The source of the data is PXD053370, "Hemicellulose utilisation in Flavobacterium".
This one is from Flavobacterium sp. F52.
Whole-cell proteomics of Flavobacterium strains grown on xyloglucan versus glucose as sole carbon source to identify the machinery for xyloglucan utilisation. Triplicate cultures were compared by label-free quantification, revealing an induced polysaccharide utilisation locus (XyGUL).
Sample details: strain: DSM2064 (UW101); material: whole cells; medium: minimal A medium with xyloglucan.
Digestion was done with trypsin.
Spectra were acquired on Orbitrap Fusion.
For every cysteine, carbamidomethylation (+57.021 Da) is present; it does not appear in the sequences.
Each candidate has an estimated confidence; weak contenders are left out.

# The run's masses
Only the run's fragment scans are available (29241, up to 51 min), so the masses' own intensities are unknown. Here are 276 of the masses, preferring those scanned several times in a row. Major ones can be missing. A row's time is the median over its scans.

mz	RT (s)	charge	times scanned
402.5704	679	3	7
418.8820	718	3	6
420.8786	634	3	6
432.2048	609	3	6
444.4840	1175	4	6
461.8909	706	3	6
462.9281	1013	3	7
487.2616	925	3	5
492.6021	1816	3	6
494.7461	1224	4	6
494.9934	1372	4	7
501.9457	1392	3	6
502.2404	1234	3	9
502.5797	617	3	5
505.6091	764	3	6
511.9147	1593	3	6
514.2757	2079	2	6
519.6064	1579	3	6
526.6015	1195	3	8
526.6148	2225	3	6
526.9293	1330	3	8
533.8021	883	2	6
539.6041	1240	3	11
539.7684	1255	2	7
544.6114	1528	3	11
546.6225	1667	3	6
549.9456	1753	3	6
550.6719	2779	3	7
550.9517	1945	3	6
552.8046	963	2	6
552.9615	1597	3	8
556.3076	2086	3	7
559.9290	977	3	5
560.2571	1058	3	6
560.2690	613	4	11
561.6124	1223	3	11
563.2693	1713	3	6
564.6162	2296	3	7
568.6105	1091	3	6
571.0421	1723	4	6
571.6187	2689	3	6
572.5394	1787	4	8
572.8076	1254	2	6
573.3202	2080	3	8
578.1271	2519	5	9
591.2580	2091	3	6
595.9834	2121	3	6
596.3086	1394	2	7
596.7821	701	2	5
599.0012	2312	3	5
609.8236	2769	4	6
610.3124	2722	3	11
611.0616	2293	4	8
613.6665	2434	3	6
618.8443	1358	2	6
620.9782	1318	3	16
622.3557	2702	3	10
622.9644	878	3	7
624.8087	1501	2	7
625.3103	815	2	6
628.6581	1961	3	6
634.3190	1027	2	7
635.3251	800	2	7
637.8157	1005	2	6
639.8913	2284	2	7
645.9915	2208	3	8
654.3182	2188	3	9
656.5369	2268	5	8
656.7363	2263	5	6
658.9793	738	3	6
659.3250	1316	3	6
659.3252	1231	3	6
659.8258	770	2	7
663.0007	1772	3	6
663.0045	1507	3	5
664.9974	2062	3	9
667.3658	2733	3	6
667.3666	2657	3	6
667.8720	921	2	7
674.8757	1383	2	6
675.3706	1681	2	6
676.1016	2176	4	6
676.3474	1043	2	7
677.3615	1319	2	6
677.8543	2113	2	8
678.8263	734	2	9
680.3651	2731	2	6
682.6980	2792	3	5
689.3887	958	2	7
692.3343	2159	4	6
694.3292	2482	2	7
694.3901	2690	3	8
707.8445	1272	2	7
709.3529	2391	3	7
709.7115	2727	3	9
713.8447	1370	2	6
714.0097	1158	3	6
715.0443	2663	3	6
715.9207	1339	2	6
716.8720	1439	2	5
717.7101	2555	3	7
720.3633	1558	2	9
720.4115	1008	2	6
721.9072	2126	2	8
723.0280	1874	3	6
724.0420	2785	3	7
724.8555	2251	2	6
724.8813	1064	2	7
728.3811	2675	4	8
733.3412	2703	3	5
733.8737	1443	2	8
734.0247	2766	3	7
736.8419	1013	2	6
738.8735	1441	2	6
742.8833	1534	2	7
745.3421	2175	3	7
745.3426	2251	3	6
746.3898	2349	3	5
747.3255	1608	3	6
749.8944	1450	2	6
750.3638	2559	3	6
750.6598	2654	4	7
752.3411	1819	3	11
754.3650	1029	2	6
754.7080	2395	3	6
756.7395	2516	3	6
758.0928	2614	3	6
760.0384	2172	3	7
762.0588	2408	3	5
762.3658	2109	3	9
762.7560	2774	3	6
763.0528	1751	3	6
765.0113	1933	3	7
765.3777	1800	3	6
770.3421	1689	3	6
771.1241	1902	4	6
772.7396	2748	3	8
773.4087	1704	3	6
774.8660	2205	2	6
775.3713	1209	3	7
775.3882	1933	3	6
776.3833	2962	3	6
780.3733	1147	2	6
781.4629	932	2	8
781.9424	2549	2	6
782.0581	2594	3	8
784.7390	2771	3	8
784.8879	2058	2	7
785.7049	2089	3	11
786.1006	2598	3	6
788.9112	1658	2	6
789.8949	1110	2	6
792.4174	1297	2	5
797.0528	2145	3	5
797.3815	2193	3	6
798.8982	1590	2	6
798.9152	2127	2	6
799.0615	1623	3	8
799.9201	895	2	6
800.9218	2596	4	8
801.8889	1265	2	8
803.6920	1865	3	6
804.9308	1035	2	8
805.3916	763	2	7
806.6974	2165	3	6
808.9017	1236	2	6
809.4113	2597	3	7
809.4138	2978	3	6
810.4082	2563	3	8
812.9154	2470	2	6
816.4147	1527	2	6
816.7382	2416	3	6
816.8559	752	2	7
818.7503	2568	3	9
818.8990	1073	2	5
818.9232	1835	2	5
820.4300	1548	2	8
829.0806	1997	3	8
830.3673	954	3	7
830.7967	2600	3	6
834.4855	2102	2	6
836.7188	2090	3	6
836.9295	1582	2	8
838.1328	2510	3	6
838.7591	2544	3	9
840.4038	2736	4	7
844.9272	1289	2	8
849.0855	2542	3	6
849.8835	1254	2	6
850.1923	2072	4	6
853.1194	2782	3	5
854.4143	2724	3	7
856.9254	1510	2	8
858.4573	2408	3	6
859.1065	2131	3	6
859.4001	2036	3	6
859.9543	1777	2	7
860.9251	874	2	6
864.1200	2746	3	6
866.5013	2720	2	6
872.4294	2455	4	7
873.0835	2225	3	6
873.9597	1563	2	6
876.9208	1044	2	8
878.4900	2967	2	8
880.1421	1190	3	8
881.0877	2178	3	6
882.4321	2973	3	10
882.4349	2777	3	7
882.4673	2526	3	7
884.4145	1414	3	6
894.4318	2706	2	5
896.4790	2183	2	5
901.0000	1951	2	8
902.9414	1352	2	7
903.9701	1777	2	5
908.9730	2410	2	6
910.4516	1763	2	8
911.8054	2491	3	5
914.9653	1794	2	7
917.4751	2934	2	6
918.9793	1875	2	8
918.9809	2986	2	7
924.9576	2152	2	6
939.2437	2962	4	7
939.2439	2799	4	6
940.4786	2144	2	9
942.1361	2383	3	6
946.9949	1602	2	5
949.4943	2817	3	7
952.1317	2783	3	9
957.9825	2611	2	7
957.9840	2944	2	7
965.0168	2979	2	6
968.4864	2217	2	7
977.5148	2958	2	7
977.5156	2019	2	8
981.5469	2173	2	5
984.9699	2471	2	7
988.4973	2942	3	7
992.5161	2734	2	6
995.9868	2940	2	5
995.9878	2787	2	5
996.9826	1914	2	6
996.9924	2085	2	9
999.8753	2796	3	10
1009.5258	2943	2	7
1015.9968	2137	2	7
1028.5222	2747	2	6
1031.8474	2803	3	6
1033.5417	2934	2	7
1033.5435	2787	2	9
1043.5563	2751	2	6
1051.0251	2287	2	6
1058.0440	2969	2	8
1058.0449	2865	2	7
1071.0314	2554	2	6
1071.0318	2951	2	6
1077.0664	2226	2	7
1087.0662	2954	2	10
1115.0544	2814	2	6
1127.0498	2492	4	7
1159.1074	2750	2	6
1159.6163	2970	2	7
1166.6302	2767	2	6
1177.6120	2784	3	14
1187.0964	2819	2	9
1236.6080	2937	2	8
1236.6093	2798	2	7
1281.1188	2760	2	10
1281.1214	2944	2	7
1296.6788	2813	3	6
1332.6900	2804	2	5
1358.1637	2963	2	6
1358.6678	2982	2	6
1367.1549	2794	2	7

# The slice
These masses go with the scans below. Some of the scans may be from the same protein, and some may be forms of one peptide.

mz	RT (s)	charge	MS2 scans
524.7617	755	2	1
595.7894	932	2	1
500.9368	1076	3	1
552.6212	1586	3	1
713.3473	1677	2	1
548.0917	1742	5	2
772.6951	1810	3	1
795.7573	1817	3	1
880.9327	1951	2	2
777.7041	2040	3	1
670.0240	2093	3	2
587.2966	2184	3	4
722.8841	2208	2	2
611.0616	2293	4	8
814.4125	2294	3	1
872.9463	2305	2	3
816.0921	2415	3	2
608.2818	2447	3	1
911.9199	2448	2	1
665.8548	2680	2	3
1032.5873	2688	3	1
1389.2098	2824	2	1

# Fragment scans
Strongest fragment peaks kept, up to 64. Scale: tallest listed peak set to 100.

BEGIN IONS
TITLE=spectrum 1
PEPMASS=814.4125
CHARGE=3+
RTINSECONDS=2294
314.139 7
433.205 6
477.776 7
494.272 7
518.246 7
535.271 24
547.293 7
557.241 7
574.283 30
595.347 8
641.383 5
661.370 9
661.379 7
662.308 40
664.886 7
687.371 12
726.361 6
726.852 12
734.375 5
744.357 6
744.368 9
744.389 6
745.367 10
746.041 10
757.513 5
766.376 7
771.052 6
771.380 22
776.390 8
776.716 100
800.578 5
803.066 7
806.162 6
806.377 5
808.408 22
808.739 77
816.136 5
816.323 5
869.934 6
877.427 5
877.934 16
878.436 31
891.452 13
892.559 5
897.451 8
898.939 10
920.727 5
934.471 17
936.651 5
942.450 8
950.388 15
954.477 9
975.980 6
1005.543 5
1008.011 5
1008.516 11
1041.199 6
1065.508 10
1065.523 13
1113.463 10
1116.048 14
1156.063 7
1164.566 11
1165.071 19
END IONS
Ions assigned: 535.271 [y4]; 950.388 [y8]; 1113.463 [y9 +Y]; 557.241 [y9++]; 662.308 [y11++ +PL]; 726.361 [y12++ +K]; 877.934 [y15++ +GFV]; 934.471 [y16++ +I]; 1008.011 [y17++ +F]; 1065.523 [y18++ +D]; 1116.048 [y19++ +T]; 744.368 [y19+++]; 1164.566 [y20++ +P]; 776.716 [y20+++]; 574.283 [b5]; 687.371 [b6 +I]; 744.389 [b7 +G]; 891.452 [b8 +F]; 664.886 [b12++]; 518.246 [y4-NH3]; 1156.063 [y20-NH3++]; 808.408 [precursor-H2O+++]; 808.739 [precursor-NH3+++]; 433.205 [int(DFIG)]; 878.436 [y15++ M+1]; 1008.516 [y17++ M+1]; 1165.071 [y20++ M+1]
ID: IPTDFIGFVKPLYGNEDHHNK
Conf.: 99%
Source protein: Glucose-6-phosphate isomerase (pgi, A0AAC9D3M2, Flavobacterium anhuiense)

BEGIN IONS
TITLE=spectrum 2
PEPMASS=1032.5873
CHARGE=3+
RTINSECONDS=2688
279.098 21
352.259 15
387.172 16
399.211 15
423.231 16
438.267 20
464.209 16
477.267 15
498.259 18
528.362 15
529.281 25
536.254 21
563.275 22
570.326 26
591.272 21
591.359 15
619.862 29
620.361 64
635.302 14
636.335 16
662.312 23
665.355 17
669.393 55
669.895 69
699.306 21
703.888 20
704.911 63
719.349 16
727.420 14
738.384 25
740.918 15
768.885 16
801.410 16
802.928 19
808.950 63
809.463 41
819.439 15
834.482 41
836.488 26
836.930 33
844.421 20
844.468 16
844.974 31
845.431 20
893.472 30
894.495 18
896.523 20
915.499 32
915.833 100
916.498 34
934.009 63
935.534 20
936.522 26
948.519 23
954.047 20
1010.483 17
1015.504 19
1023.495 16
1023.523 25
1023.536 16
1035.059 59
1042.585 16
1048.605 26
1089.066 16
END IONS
Ions assigned: -
ID: unassigned

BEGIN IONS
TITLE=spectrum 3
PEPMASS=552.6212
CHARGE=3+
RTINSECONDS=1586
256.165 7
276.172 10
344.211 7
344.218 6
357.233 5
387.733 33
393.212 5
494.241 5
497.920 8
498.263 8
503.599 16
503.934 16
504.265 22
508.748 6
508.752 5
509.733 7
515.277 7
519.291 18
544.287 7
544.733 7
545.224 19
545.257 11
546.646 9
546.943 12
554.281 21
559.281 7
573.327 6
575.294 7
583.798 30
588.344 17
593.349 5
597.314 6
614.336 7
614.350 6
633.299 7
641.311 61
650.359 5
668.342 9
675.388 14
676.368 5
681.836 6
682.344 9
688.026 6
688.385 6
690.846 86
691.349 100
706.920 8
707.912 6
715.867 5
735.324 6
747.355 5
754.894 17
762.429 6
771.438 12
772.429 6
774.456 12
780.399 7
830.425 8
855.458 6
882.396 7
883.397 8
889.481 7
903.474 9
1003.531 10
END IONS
Ions assigned: 519.291 [y4]; 675.388 [y5 +R]; 774.456 [y6 +V]; 387.733 [y6++]; 889.481 [y7 +D]; 1003.531 [y8 +N]; 583.798 [y9++ +Y]; 641.311 [y10++ +D]; 690.846 [y11++ +V]; 754.894 [y12++ +K]; 503.599 [y12+++]; 276.172 [b2 +FK]; 882.396 [b7]; 681.836 [b11++]; 546.943 [precursor-NH3+++]; 503.934 [y12+++ M+1]; 504.265 [y12+++ M+2]; 691.349 [y11++ M+1]; 883.397 [b7 M+1]
ID: FKVDYNDVRPQFK
Conf.: 99%

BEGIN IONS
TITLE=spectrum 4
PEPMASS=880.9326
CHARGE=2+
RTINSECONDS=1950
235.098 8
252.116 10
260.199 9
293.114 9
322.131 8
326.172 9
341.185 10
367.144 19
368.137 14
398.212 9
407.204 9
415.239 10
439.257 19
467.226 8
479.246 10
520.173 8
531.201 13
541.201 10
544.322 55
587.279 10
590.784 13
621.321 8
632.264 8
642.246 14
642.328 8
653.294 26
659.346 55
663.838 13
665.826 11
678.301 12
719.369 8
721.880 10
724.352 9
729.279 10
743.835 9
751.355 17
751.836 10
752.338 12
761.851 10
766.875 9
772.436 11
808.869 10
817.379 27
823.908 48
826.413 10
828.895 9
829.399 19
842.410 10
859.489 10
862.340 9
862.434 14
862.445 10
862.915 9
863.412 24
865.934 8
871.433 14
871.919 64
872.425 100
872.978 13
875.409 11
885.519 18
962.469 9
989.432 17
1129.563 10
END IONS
Ions assigned: 260.199 [y2 +LK]; 544.322 [y4 +HF]; 659.346 [y5 +N[+0.9840]]; 772.436 [y6 +L]; 885.519 [y7 +L]; 823.908 [y14++]; 541.201 [b5]; 642.246 [b6 +T]; 729.279 [b7 +S]; 989.432 [b9 +FL]; 642.328 [y5-NH3]; 871.919 [precursor-H2O++]; 872.425 [precursor-NH3++]
ID: NHDSSTSFLLN[+0.9840]HFLK
Conf.: 80%
Source protein: Glucose-6-phosphate isomerase (pgi, A0AAC9D3M2, Flavobacterium anhuiense), if the peptide is right

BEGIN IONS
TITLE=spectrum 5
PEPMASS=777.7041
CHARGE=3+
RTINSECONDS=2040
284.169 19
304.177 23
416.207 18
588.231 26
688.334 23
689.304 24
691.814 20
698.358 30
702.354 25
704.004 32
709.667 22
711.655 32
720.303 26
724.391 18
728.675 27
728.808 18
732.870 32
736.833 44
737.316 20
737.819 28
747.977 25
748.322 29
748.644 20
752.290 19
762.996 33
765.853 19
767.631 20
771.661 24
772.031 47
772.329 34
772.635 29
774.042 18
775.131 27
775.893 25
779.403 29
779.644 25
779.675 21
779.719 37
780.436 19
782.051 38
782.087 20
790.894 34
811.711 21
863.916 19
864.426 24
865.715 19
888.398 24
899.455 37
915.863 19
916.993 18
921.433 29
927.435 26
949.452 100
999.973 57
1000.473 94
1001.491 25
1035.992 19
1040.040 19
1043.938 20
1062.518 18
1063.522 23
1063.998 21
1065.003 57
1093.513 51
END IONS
Ions assigned: 732.870 [y12++]; 863.916 [y14++ +FN[+0.9840]]; 949.452 [y16++ +GN]; 1063.998 [y19++ +GAT]; 709.667 [y19+++]; 728.675 [y20+++ +G]; 691.814 [b14++]; 588.231 [b7-NH3]; 772.031 [precursor-NH3+++]
ID: FGGATGNFN[+0.9840]AHHVAYPQIDWK
Conf.: 55%
Other possibilities: FGGATGN[+0.9840]FNAHHVAYPQIDWK - 5%
Positional isomers that this scan does not fully resolve.
Source protein: Adenylosuccinate lyase (purB, A0A1G5I344, Flavobacterium anhuiense), if the peptide is right

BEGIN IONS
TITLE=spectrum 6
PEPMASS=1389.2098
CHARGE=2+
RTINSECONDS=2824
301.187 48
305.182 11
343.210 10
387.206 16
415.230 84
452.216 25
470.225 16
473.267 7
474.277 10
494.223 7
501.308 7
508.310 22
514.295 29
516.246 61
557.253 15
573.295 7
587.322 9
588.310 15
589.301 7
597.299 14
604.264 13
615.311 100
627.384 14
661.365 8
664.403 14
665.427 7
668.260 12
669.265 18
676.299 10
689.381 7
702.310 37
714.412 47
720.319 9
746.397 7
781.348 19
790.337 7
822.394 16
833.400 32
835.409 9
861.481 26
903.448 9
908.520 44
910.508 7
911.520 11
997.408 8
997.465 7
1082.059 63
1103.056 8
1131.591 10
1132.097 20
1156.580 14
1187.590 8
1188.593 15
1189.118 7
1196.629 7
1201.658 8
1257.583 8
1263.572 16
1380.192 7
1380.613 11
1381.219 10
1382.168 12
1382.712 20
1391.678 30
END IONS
Ions assigned: 508.310 [y4]; 664.403 [y6 +GV]; 908.520 [y8 +PF]; 1082.059 [y19++]; 1131.591 [y20++ +V]; 387.206 [b3 +SWL]; 516.246 [b4 +E]; 615.311 [b5 +V]; 1187.590 [y21-NH3++]; 597.299 [b5-H2O]; 587.322 [a5]; 1380.192 [precursor-H2O++]; 661.365 [int(PFGVFL)]; 1132.097 [y20++ M+1]
ID: SWLEVPENSDFPIQNIPFGVFLTK
Conf.: 90%
Probably mixed in: DFQNYLNTFYFADELASFDPATGK, 2+, precursor 1387.63. Ions: 305.182 [y3]; 473.267 [y5]; 781.348 [b6]; 822.394 [y8]

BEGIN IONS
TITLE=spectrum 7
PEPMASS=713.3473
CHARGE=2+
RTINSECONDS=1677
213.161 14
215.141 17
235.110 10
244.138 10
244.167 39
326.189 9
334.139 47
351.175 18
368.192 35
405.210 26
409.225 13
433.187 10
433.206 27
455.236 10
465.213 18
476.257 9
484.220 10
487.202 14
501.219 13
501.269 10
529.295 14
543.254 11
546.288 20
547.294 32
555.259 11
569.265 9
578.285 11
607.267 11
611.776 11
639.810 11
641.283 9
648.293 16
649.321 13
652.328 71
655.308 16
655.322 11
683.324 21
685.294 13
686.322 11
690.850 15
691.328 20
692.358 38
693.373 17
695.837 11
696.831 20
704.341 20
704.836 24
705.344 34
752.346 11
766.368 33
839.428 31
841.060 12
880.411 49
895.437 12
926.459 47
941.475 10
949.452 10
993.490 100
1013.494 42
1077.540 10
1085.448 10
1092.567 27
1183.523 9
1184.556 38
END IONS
Ions assigned: 652.328 [y6]; 766.368 [y7 +N]; 880.411 [y8 +N]; 993.490 [y9 +L]; 1092.567 [y10 +V]; 334.139 [b3 +ADF]; 433.206 [b4 +V]; 546.288 [b5 +L]; 405.210 [a4]; 704.341 [precursor-H2O++]; 704.836 [precursor-NH3++]; 705.344 [precursor-NH3++ M+1]
ID: ADFVLNNPTYSGK
Conf.: 90%
Source protein: 3-isopropylmalate dehydratase (SAMN02927916_0628, A0ABY0L8E2, Flavobacterium anhuiense)
Probably mixed in: ELGNSSFYEGVPK, 2+, precursor 713.84. Ions: 529.295 [y5]; 692.358 [y6]; 839.428 [y7]; 926.459 [y8]; 1013.494 [y9]; 1183.523 [b11]; 1184.556 [y11]

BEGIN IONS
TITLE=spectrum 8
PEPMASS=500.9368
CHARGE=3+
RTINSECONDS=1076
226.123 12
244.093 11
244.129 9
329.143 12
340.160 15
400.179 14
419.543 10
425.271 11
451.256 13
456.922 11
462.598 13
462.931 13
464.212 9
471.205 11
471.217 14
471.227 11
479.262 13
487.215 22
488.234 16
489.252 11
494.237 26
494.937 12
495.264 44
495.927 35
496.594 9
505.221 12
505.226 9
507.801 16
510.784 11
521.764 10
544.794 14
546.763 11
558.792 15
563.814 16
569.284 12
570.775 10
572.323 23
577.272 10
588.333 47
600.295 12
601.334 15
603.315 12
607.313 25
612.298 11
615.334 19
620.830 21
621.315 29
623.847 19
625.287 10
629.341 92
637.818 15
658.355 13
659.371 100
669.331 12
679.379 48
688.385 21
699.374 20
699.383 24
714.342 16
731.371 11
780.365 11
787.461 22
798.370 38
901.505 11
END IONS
Ions assigned: 588.333 [y5]; 659.371 [y6 +A]; 787.461 [y7 +K]; 901.505 [y8 +N]; 451.256 [y8++]; 507.801 [y9++ +L]; 572.323 [y10++ +E]; 629.341 [y11++ +N]; 462.598 [y12+++ +K]; 244.129 [b2 +DK]; 487.215 [b4 +NE]; 600.295 [b5 +L]; 714.342 [b6 +N]; 521.764 [b9++ +KAE]; 621.315 [b11++ +QA]; 563.814 [y10-NH3++]; 620.830 [y11-NH3++]; 226.123 [b2-H2O]; 340.160 [b3-H2O]; 577.272 [b10-NH3++]; 612.298 [b11-H2O++]; 669.331 [b12-NH3++]; 494.937 [precursor-H2O+++]; 495.264 [precursor-NH3+++]; 244.093 [int(NE)]; 329.143 [int(AEQ)]; 400.179 [int(AEQA)]; 471.217 [int(NELN)]; 462.931 [y12+++ M+1]
ID: DKNELNKAEQALK
Conf.: 99%

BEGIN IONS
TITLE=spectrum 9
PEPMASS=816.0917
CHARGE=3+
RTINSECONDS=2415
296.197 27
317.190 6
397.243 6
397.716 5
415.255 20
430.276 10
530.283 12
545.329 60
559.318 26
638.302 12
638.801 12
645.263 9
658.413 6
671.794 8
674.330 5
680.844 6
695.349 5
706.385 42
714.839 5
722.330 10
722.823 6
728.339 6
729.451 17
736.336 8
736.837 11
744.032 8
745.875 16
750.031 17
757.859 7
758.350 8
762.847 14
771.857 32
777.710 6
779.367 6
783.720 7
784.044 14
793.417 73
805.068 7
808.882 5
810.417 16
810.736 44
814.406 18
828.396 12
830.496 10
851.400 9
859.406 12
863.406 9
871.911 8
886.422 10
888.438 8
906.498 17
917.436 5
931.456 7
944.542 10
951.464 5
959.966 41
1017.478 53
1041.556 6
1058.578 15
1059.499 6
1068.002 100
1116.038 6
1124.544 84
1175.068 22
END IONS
Ions assigned: 545.329 [y5]; 658.413 [y6 +I]; 729.451 [y7 +A]; 830.496 [y8 +T]; 944.542 [y9 +N]; 1058.578 [y10 +N]; 674.330 [b5]; 638.302 [b11++]; 808.882 [b14++ +INN]; 859.406 [b15++ +T]; 951.464 [b17++ +AI]; 1041.556 [y10-NH3]; 793.417 [y15-NH3++]; 886.422 [b16-NH3++]; 810.417 [precursor-NH3+++]; 638.801 [b11++ M+1]
ID: EFIHFGLTSQDINNTAIPLSTK
Conf.: 90%
Source protein: Adenylosuccinate lyase (purB, A0A1G5I344, Flavobacterium anhuiense)
Probably mixed in: VTLTDGSFHPVDSDALSFELAAR, 3+, precursor 816.73. Ions: 317.190 [y3]; 415.255 [b4]; 430.276 [y4]; 530.283 [b5]; 559.318 [y5]; 706.385 [y6]; 906.498 [y8]

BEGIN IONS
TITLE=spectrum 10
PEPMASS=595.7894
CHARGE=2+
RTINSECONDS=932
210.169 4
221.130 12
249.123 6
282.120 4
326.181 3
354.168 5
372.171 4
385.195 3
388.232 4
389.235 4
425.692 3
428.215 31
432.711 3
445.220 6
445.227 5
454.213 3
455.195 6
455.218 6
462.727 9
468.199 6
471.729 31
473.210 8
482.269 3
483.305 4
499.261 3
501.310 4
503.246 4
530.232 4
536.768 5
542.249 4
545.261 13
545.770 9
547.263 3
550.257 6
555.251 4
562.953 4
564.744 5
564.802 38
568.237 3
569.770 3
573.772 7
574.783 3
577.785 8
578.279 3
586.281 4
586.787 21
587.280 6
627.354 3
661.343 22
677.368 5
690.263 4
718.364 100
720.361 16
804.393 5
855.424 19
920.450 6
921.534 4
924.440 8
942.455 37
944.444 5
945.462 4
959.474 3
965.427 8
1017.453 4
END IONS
Ions assigned: 388.232 [y3 +NVR]; 501.310 [y4 +I]; 661.343 [y5 +C]; 718.364 [y6 +G]; 855.424 [y7 +H]; 428.215 [y7++]; 942.455 [y8 +S]; 471.729 [y8++]; 545.261 [y9++ +F]; 249.123 [b2 +TF]; 473.210 [b4 +SH]; 530.232 [b5 +G]; 690.263 [b6 +C]; 483.305 [y4-H2O]; 924.440 [y8-H2O]; 462.727 [y8-H2O++]; 455.195 [b4-H2O]; 221.130 [a2]; 445.220 [a4]; 586.787 [precursor-H2O++]; 587.280 [precursor-NH3++]; 282.120 [int(SHG)]; 468.199 [int(HGCI)]
ID: TFSHGCINVR
Conf.: 99%

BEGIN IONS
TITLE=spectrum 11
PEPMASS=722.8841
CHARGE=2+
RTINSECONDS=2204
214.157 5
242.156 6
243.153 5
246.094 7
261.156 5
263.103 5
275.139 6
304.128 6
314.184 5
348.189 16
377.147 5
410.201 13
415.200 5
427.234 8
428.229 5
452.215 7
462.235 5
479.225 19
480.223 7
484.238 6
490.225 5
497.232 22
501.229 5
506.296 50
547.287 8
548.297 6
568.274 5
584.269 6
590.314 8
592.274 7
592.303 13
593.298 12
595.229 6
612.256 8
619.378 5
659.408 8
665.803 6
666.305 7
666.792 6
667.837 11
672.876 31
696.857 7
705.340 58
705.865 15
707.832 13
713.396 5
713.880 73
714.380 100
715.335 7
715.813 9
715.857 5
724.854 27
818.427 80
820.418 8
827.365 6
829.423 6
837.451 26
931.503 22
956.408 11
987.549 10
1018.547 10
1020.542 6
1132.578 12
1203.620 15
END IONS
Ions assigned: 348.189 [y3 +NSK]; 590.314 [y5 +EI]; 705.340 [y6 +D]; 818.427 [y7 +L]; 931.503 [y8 +I]; 1018.547 [y9 +S]; 1132.578 [y10 +N]; 1203.620 [y11 +A]; 427.234 [b4]; 593.298 [y11-H2O++]; 410.201 [b4-NH3]; 497.232 [b5-NH3]; 837.451 [b8-H2O]; 214.157 [a2]; 713.880 [precursor-H2O++]; 714.380 [precursor-NH3++]
ID: QLANSILDEINSK
Conf.: 99%
Source protein: Glucose-6-phosphate isomerase (pgi, A0AAC9D3M2, Flavobacterium anhuiense)

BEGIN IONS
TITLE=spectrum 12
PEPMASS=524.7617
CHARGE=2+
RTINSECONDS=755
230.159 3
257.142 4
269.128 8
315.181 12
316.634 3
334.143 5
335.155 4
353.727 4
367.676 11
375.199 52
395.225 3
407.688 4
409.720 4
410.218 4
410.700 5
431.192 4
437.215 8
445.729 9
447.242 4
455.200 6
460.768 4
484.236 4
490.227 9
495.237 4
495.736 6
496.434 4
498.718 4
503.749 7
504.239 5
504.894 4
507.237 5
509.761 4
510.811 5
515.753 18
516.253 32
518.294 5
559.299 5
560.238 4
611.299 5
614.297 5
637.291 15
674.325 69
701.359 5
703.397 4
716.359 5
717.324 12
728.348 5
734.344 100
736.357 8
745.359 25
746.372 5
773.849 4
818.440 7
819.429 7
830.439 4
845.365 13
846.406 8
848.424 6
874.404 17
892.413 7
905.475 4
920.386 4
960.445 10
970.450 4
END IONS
Ions assigned: 375.199 [y3 +AER]; 490.227 [y4 +D]; 637.291 [y5 +F]; 734.344 [y6 +P]; 367.676 [y6++]; 445.729 [y7++ +R]; 315.181 [b3 +ASR]; 559.299 [b5 +PF]; 674.325 [b6 +D]; 745.359 [b7 +A]; 874.404 [b8 +E]; 717.324 [y6-NH3]; 437.215 [y7-NH3++]; 960.445 [y8-NH3]; 728.348 [b7-NH3]; 846.406 [a8]; 515.753 [precursor-H2O++]; 516.253 [precursor-NH3++]; 431.192 [int(PFDA)]; 560.238 [int(PFDAE)]
ID: ASRPFDAER
Conf.: 99%

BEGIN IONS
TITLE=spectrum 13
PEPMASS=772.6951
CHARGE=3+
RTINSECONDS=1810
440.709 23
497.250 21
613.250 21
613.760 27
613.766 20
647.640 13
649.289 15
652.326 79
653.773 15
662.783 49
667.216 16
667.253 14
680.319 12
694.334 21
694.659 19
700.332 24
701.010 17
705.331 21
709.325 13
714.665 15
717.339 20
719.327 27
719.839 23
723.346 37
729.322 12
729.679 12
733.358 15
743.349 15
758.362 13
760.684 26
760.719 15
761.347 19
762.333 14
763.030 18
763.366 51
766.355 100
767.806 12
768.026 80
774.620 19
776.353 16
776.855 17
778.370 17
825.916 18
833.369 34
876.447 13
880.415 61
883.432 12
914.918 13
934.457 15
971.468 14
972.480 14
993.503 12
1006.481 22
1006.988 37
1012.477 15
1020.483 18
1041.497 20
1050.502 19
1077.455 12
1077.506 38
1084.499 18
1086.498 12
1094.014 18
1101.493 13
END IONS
Against scan 7, the neutral mass is about 890.38 Da heavier. Shared peaks include that scan's y6, y7, y8 and y9.
Ions assigned: 652.326 [y6]; 766.355 [y7 +N]; 880.415 [y8 +N]; 440.709 [y8++]; 993.503 [y9 +L]; 497.250 [y9++]; 825.916 [y15++]; 876.447 [y16++ +T]; 1077.455 [b10]; 653.773 [b12-NH3++]
ID: YNGDDTPKADFVLNNPTYSGK
Conf.: 90%
Source protein: 3-isopropylmalate dehydratase (SAMN02927916_0628, A0ABY0L8E2, Flavobacterium anhuiense)

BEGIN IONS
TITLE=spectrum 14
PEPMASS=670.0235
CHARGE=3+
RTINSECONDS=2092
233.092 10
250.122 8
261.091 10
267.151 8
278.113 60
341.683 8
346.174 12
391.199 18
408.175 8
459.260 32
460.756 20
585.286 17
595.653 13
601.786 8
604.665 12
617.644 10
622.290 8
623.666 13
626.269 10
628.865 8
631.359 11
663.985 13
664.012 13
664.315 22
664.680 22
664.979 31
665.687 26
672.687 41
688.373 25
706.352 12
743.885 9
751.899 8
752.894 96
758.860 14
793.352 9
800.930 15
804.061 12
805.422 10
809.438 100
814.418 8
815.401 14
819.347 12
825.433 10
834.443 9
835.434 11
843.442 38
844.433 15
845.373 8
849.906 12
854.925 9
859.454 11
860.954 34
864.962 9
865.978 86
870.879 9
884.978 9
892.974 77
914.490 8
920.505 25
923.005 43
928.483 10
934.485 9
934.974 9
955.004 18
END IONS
Ions assigned: 920.505 [y8]; 460.756 [y8++]; 631.359 [y11++ +DLI]; 688.373 [y12++ +N]; 752.894 [y13++ +E]; 809.438 [y14++ +L]; 865.978 [y15++ +L]; 923.005 [y16++ +N]; 278.113 [b2 +YN]; 391.199 [b3 +L]; 743.885 [y13-H2O++]; 800.930 [y14-NH3++]; 914.490 [y16-NH3++]; 261.091 [b2-NH3]; 845.373 [b7-NH3]; 815.401 [b14-H2O++]; 250.122 [a2]; 664.012 [precursor-H2O+++]
ID: YNLLENDLISNKTETLK
Conf.: 90%

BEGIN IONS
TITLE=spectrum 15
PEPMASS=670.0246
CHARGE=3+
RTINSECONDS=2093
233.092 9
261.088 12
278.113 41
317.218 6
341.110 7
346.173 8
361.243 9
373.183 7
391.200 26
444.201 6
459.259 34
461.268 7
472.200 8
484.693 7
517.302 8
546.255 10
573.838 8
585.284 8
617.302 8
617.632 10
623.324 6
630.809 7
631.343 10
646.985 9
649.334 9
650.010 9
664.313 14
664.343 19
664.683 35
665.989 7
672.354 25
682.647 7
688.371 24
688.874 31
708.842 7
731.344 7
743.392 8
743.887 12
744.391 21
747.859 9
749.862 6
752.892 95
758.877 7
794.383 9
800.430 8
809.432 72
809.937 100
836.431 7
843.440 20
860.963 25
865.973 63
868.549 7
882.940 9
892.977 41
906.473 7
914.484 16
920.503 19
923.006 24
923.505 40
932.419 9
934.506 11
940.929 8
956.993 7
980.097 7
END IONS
Same precursor as scan 14 and at about the same time. The peaks in common include that scan's b2, b3, y8, y12++, y13++, y14++, y15++ and y16++.
Ions assigned: 361.243 [y3 +TLK]; 920.503 [y8]; 517.302 [y9++ +I]; 573.838 [y10++ +L]; 631.343 [y11++ +D]; 688.371 [y12++ +N]; 752.892 [y13++ +E]; 809.432 [y14++ +L]; 865.973 [y15++ +L]; 923.006 [y16++ +N]; 278.113 [b2 +YN]; 391.200 [b3 +L]; 743.887 [y13-H2O++]; 744.391 [y13-NH3++]; 800.430 [y14-H2O++]; 914.484 [y16-NH3++]; 261.088 [b2-NH3]; 373.183 [b3-H2O]; 664.343 [precursor-NH3+++]; 472.200 [int(LEND)]; 664.683 [precursor-NH3+++ M+1]; 688.874 [y12++ M+1]; 809.937 [y14++ M+1]; 923.505 [y16++ M+1]
ID: YNLLENDLISNKTETLK
Conf.: 99%

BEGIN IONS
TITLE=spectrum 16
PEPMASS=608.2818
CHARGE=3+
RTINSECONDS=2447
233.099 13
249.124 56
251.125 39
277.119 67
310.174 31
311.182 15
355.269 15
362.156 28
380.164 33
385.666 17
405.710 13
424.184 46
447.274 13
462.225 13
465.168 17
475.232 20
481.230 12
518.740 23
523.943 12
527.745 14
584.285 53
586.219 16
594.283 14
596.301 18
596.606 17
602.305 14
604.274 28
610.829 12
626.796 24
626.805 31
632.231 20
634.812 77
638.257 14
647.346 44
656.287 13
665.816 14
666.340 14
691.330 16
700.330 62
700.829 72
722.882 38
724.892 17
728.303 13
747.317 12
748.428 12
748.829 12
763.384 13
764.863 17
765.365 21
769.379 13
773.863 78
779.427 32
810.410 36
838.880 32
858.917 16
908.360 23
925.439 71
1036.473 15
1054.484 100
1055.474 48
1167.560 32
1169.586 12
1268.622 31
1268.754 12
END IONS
Ions assigned: 310.174 [y2 +YK]; 647.346 [y5 +SHL]; 810.410 [y6 +Y]; 405.710 [y6++]; 925.439 [y7 +D]; 1054.484 [y8 +E]; 527.745 [y8++]; 1167.560 [y9 +I]; 584.285 [y9++]; 1268.622 [y10 +T]; 634.812 [y10++]; 700.330 [y11++ +M]; 773.863 [y12++ +F]; 277.119 [b2 +FE]; 424.184 [b3 +F]; 838.880 [b13++]; 1036.473 [y8-H2O]; 518.740 [y8-H2O++]; 691.330 [y11-H2O++]; 764.863 [y12-H2O++]; 765.365 [y12-NH3++]; 638.257 [b5-H2O]; 249.124 [a2]; 380.164 [int(FMT)]; 700.829 [y11++ M+1]
ID: FEFMTIEDYSHLYK
Conf.: 99%

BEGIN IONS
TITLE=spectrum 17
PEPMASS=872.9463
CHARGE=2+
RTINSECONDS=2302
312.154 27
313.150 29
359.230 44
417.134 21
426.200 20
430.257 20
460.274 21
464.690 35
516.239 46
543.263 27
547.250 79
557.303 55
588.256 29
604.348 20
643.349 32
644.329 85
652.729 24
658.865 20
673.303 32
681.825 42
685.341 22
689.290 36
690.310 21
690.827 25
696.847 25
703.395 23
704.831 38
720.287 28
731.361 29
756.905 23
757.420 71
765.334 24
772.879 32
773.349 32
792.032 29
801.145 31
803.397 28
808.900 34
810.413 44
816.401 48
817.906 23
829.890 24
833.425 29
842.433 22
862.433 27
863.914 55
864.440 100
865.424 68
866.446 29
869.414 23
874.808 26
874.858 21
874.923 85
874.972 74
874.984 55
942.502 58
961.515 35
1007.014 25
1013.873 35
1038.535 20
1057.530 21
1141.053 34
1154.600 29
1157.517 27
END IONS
Ions assigned: 557.303 [y5]; 644.329 [y6 +S]; 757.420 [y7 +I]; 942.502 [y9 +NA]; 756.905 [y14++]; 690.310 [b6]; 803.397 [b7 +L]; 543.263 [b5-H2O]; 864.440 [precursor-NH3++]
ID: MTTLNELNAISPIDGR
Conf.: 90%
Source protein: Adenylosuccinate lyase (purB, A0A1G5I344, Flavobacterium anhuiense)

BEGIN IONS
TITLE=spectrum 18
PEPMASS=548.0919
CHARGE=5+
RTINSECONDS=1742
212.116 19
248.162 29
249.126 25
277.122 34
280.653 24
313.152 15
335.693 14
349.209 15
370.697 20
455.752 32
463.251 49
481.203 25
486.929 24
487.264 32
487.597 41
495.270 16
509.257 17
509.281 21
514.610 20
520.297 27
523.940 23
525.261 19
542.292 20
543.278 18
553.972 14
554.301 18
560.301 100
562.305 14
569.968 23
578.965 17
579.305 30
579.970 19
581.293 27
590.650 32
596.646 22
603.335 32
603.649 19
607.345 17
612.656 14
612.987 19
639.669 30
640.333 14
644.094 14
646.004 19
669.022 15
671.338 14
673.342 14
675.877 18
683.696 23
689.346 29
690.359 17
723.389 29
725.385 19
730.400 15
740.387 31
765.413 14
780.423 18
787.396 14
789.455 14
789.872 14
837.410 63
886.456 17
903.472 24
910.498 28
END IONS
Ions assigned: 248.162 [y2 +TK]; 349.209 [y3 +T]; 463.251 [y4 +N]; 560.301 [y5 +P]; 280.653 [y5++]; 689.346 [y6 +E]; 903.472 [y8 +TI]; 277.122 [b2 +FE]; 690.359 [b6]; 578.965 [b15+++]; 542.292 [y5-H2O]; 543.278 [y5-NH3]; 671.338 [y6-H2O]; 886.456 [y8-NH3]; 249.126 [a2]; 313.152 [int(PNT)]; 579.305 [b15+++ M+1]
ID: FELGKDVEFHGKPLHVTIEPNTTK
Conf.: 90%

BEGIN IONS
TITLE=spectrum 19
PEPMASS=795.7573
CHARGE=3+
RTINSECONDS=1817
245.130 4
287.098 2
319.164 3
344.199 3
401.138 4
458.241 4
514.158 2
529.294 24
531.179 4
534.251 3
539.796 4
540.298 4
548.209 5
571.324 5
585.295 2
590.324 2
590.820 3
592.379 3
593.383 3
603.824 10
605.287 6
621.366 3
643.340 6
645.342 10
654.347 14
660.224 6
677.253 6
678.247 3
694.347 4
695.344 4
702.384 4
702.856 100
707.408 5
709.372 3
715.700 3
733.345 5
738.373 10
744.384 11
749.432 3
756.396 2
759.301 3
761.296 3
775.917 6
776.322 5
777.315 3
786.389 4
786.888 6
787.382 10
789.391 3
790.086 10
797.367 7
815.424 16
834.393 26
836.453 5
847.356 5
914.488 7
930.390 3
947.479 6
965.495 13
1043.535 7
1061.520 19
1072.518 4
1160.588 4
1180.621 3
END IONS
Ions assigned: -
ID: unassigned
A peptide near this m/z would explain some peaks: NAPFVNITQAETER, 2+, precursor 795.40. Ions: 534.251 [y4]; 605.287 [y5]; 733.345 [y6]; 834.393 [y7]; 947.479 [y8]; 1061.520 [y9]; 1160.588 [y10]

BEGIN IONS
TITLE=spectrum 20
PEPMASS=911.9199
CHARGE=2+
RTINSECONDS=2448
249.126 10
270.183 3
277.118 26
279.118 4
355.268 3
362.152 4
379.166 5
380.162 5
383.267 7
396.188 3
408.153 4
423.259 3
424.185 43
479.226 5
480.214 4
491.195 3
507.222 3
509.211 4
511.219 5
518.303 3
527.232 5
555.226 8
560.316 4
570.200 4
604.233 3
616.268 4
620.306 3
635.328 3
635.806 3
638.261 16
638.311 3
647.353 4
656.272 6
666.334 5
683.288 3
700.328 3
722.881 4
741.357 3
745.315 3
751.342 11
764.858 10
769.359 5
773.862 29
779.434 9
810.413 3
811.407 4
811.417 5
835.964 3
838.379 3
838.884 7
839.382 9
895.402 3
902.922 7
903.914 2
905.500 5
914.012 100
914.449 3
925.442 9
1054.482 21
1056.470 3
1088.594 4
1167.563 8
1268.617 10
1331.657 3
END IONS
Same neutral mass as scan 16, at another charge and at about the same time. Recurring here: that scan's y5, y6, y7, y8, y9, y10, y11++ and y12++.
Ions assigned: 423.259 [y3 +LYK]; 560.316 [y4 +H]; 647.353 [y5 +S]; 810.413 [y6 +Y]; 925.442 [y7 +D]; 1054.482 [y8 +E]; 1167.563 [y9 +I]; 1268.617 [y10 +T]; 700.328 [y11++ +M]; 773.862 [y12++ +F]; 838.379 [y13++ +E]; 277.118 [b2 +FE]; 424.185 [b3 +F]; 555.226 [b4 +M]; 656.272 [b5 +T]; 769.359 [b6 +I]; 764.858 [y12-H2O++]; 638.261 [b5-H2O]; 751.342 [b6-H2O]; 249.126 [a2]; 396.188 [a3]; 527.232 [a4]; 902.922 [precursor-H2O++]; 279.118 [int(FM)]; 362.152 [int(FMT-H2O)]; 380.162 [int(FMT)]
ID: FEFMTIEDYSHLYK
Conf.: 99%

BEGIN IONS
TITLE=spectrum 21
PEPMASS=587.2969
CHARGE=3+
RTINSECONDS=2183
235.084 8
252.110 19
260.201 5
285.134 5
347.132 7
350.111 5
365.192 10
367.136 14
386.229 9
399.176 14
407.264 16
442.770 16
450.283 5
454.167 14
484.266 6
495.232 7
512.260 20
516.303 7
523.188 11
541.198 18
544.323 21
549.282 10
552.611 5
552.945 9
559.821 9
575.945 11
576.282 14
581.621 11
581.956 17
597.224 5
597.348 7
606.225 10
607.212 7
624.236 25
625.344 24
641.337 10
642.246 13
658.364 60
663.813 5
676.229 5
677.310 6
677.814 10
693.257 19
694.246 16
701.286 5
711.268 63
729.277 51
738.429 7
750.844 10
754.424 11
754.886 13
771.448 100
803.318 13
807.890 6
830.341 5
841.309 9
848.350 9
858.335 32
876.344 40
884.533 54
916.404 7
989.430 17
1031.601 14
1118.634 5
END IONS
Ions assigned: 407.264 [y3 +FLK]; 544.323 [y4 +H]; 658.364 [y5 +N]; 771.448 [y6 +L]; 386.229 [y6++]; 884.533 [y7 +L]; 442.770 [y7++]; 1031.601 [y8 +F]; 516.303 [y8++]; 1118.634 [y9 +S]; 559.821 [y9++]; 754.886 [y13++]; 549.282 [y14+++ +H]; 252.110 [b2 +NH]; 367.136 [b3 +D]; 454.167 [b4 +S]; 541.198 [b5 +S]; 642.246 [b6 +T]; 729.277 [b7 +S]; 876.344 [b8 +F]; 989.430 [b9 +L]; 677.310 [b12++ +LNH]; 750.844 [b13++ +F]; 641.337 [y5-NH3]; 754.424 [y6-NH3]; 235.084 [b2-NH3]; 350.111 [b3-NH3]; 523.188 [b5-H2O]; 624.236 [b6-H2O]; 711.268 [b7-H2O]; 858.335 [b8-H2O]; 701.286 [a7]; 848.350 [a8]; 581.621 [precursor-NH3+++]; 285.134 [int(HF)]; 365.192 [int(LNH)]; 399.176 [int(NHF)]; 512.260 [int(LNHF)]; 581.956 [precursor-NH3+++ M+1]
ID: NHDSSTSFLLNHFLK
Conf.: 98%
Source protein: Glucose-6-phosphate isomerase (pgi, A0AAC9D3M2, Flavobacterium anhuiense)

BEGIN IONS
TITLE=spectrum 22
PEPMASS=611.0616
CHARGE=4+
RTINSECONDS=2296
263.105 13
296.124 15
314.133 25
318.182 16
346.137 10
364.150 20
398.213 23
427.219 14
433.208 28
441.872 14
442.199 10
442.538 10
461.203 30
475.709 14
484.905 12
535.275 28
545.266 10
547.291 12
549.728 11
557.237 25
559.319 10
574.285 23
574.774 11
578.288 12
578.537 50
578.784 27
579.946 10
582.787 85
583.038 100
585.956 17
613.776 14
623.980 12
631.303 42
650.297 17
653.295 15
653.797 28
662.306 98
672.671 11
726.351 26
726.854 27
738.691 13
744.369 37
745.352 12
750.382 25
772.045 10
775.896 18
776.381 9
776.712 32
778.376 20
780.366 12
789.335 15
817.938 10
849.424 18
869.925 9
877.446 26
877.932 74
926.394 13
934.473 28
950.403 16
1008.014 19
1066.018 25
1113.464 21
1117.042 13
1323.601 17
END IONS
The same neutral mass as scan 1, in a different charge state and at about the same time. Recurring here: that scan's y9++, y11++, y12++, y15++, y16++, y17++, y19+++ and y20+++.
Ions assigned: 398.213 [y3 +HNK]; 535.275 [y4 +H]; 650.297 [y5 +D]; 950.403 [y8 +GNE]; 475.709 [y8++]; 1113.464 [y9 +Y]; 557.237 [y9++]; 613.776 [y10++ +L]; 1323.601 [y11 +P]; 662.306 [y11++]; 441.872 [y11+++]; 726.351 [y12++ +K]; 775.896 [y13++ +V]; 849.424 [y14++ +F]; 877.932 [y15++ +G]; 934.473 [y16++ +I]; 1008.014 [y17++ +F]; 744.369 [y19+++ +TD]; 776.712 [y20+++ +P]; 582.787 [y20++++]; 427.219 [b4]; 574.285 [b5 +F]; 653.295 [y11-H2O++]; 653.797 [y11-NH3++]; 296.124 [int(PTD-H2O)]; 314.133 [int(PTD)]; 318.182 [int(FIG)]; 346.137 [int(TDF-H2O)]; 364.150 [int(TDF)]; 433.208 [int(DFIG)]; 461.203 [int(PTDF)]; 631.303 [int(PTDFIG)]; 583.038 [y20++++ M+1]; 726.854 [y12++ M+1]
ID: IPTDFIGFVKPLYGNEDHHNK
Conf.: 99%
Source protein: Glucose-6-phosphate isomerase (pgi, A0AAC9D3M2, Flavobacterium anhuiense)

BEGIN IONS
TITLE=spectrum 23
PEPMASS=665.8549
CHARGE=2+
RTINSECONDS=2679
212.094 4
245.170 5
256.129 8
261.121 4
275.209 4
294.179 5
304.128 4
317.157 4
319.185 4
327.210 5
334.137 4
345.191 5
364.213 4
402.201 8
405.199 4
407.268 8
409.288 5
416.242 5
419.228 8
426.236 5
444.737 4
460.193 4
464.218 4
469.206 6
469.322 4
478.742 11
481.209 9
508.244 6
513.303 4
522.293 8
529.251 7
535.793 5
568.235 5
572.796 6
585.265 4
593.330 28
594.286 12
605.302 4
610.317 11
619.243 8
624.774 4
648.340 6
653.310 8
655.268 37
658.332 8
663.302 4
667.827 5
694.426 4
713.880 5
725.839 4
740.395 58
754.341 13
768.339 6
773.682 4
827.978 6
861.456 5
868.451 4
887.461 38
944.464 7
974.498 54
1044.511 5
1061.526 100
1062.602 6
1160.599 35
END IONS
Ions assigned: 294.179 [y2 +FK]; 407.268 [y3 +I]; 522.293 [y4 +D]; 593.330 [y5 +A]; 740.395 [y6 +F]; 887.461 [y7 +F]; 974.498 [y8 +S]; 1061.526 [y9 +S]; 1160.599 [y10 +V]; 478.742 [y8-H2O++]; 1044.511 [y9-NH3]; 426.236 [b5-H2O]; 334.137 [int(FAD)]; 469.206 [int(SSFF)]; 481.209 [int(FFAD)]
ID: AVVSSFFADIFK
Conf.: 99%
Source protein: 3-isopropylmalate dehydratase (SAMN02927916_0628, A0ABY0L8E2, Flavobacterium anhuiense)

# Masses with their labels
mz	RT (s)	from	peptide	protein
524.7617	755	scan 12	ASRPFDAER	-
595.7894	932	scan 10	TFSHGCINVR	-
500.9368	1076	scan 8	DKNELNKAEQALK	-
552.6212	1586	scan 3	FKVDYNDVRPQFK	-
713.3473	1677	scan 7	ADFVLNNPTYSGK	3-isopropylmalate dehydratase (A0ABY0L8E2)
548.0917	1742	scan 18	FELGKDVEFHGKPLHVTIEPNTTK	-
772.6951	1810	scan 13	YNGDDTPKADFVLNNPTYSGK	3-isopropylmalate dehydratase (A0ABY0L8E2)
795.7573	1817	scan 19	not assigned	-
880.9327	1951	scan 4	NHDSSTSFLLN[+0.9840]HFLK (uncertain)	pgi, if the peptide is right
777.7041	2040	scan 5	FGGATGNFN[+0.9840]AHHVAYPQIDWK (uncertain)	purB, if the peptide is right
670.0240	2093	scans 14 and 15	YNLLENDLISNKTETLK	-
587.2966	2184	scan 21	NHDSSTSFLLNHFLK	pgi
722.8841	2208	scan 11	QLANSILDEINSK	pgi
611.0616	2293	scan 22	IPTDFIGFVKPLYGNEDHHNK	pgi
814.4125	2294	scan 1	IPTDFIGFVKPLYGNEDHHNK	pgi
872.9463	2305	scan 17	MTTLNELNAISPIDGR	purB
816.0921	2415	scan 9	EFIHFGLTSQDINNTAIPLSTK	purB
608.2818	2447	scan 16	FEFMTIEDYSHLYK	-
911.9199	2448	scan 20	FEFMTIEDYSHLYK	-
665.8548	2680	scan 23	AVVSSFFADIFK	3-isopropylmalate dehydratase (A0ABY0L8E2)
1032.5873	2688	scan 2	not assigned	-
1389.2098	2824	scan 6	SWLEVPENSDFPIQNIPFGVFLTK	-

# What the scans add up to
- Scans 1, 11, 21 and 22: 3 peptides of Glucose-6-phosphate isomerase (pgi, A0AAC9D3M2, Flavobacterium anhuiense). These scans cover residues 399-419, 515-527 and 531-545 of its 547 residues. Scan 4 may belong here too.
- Scans 7, 13 and 23: 3 peptides of 3-isopropylmalate dehydratase (SAMN02927916_0628, A0ABY0L8E2, Flavobacterium anhuiense). These scans cover residues 50-70 and 98-109 of its 198 residues.
- Scans 9 and 17: 2 peptides of Adenylosuccinate lyase (purB, A0A1G5I344, Flavobacterium anhuiense). These scans cover residues 1-16 and 114-135 of its 448 residues. Scan 5 may belong here too.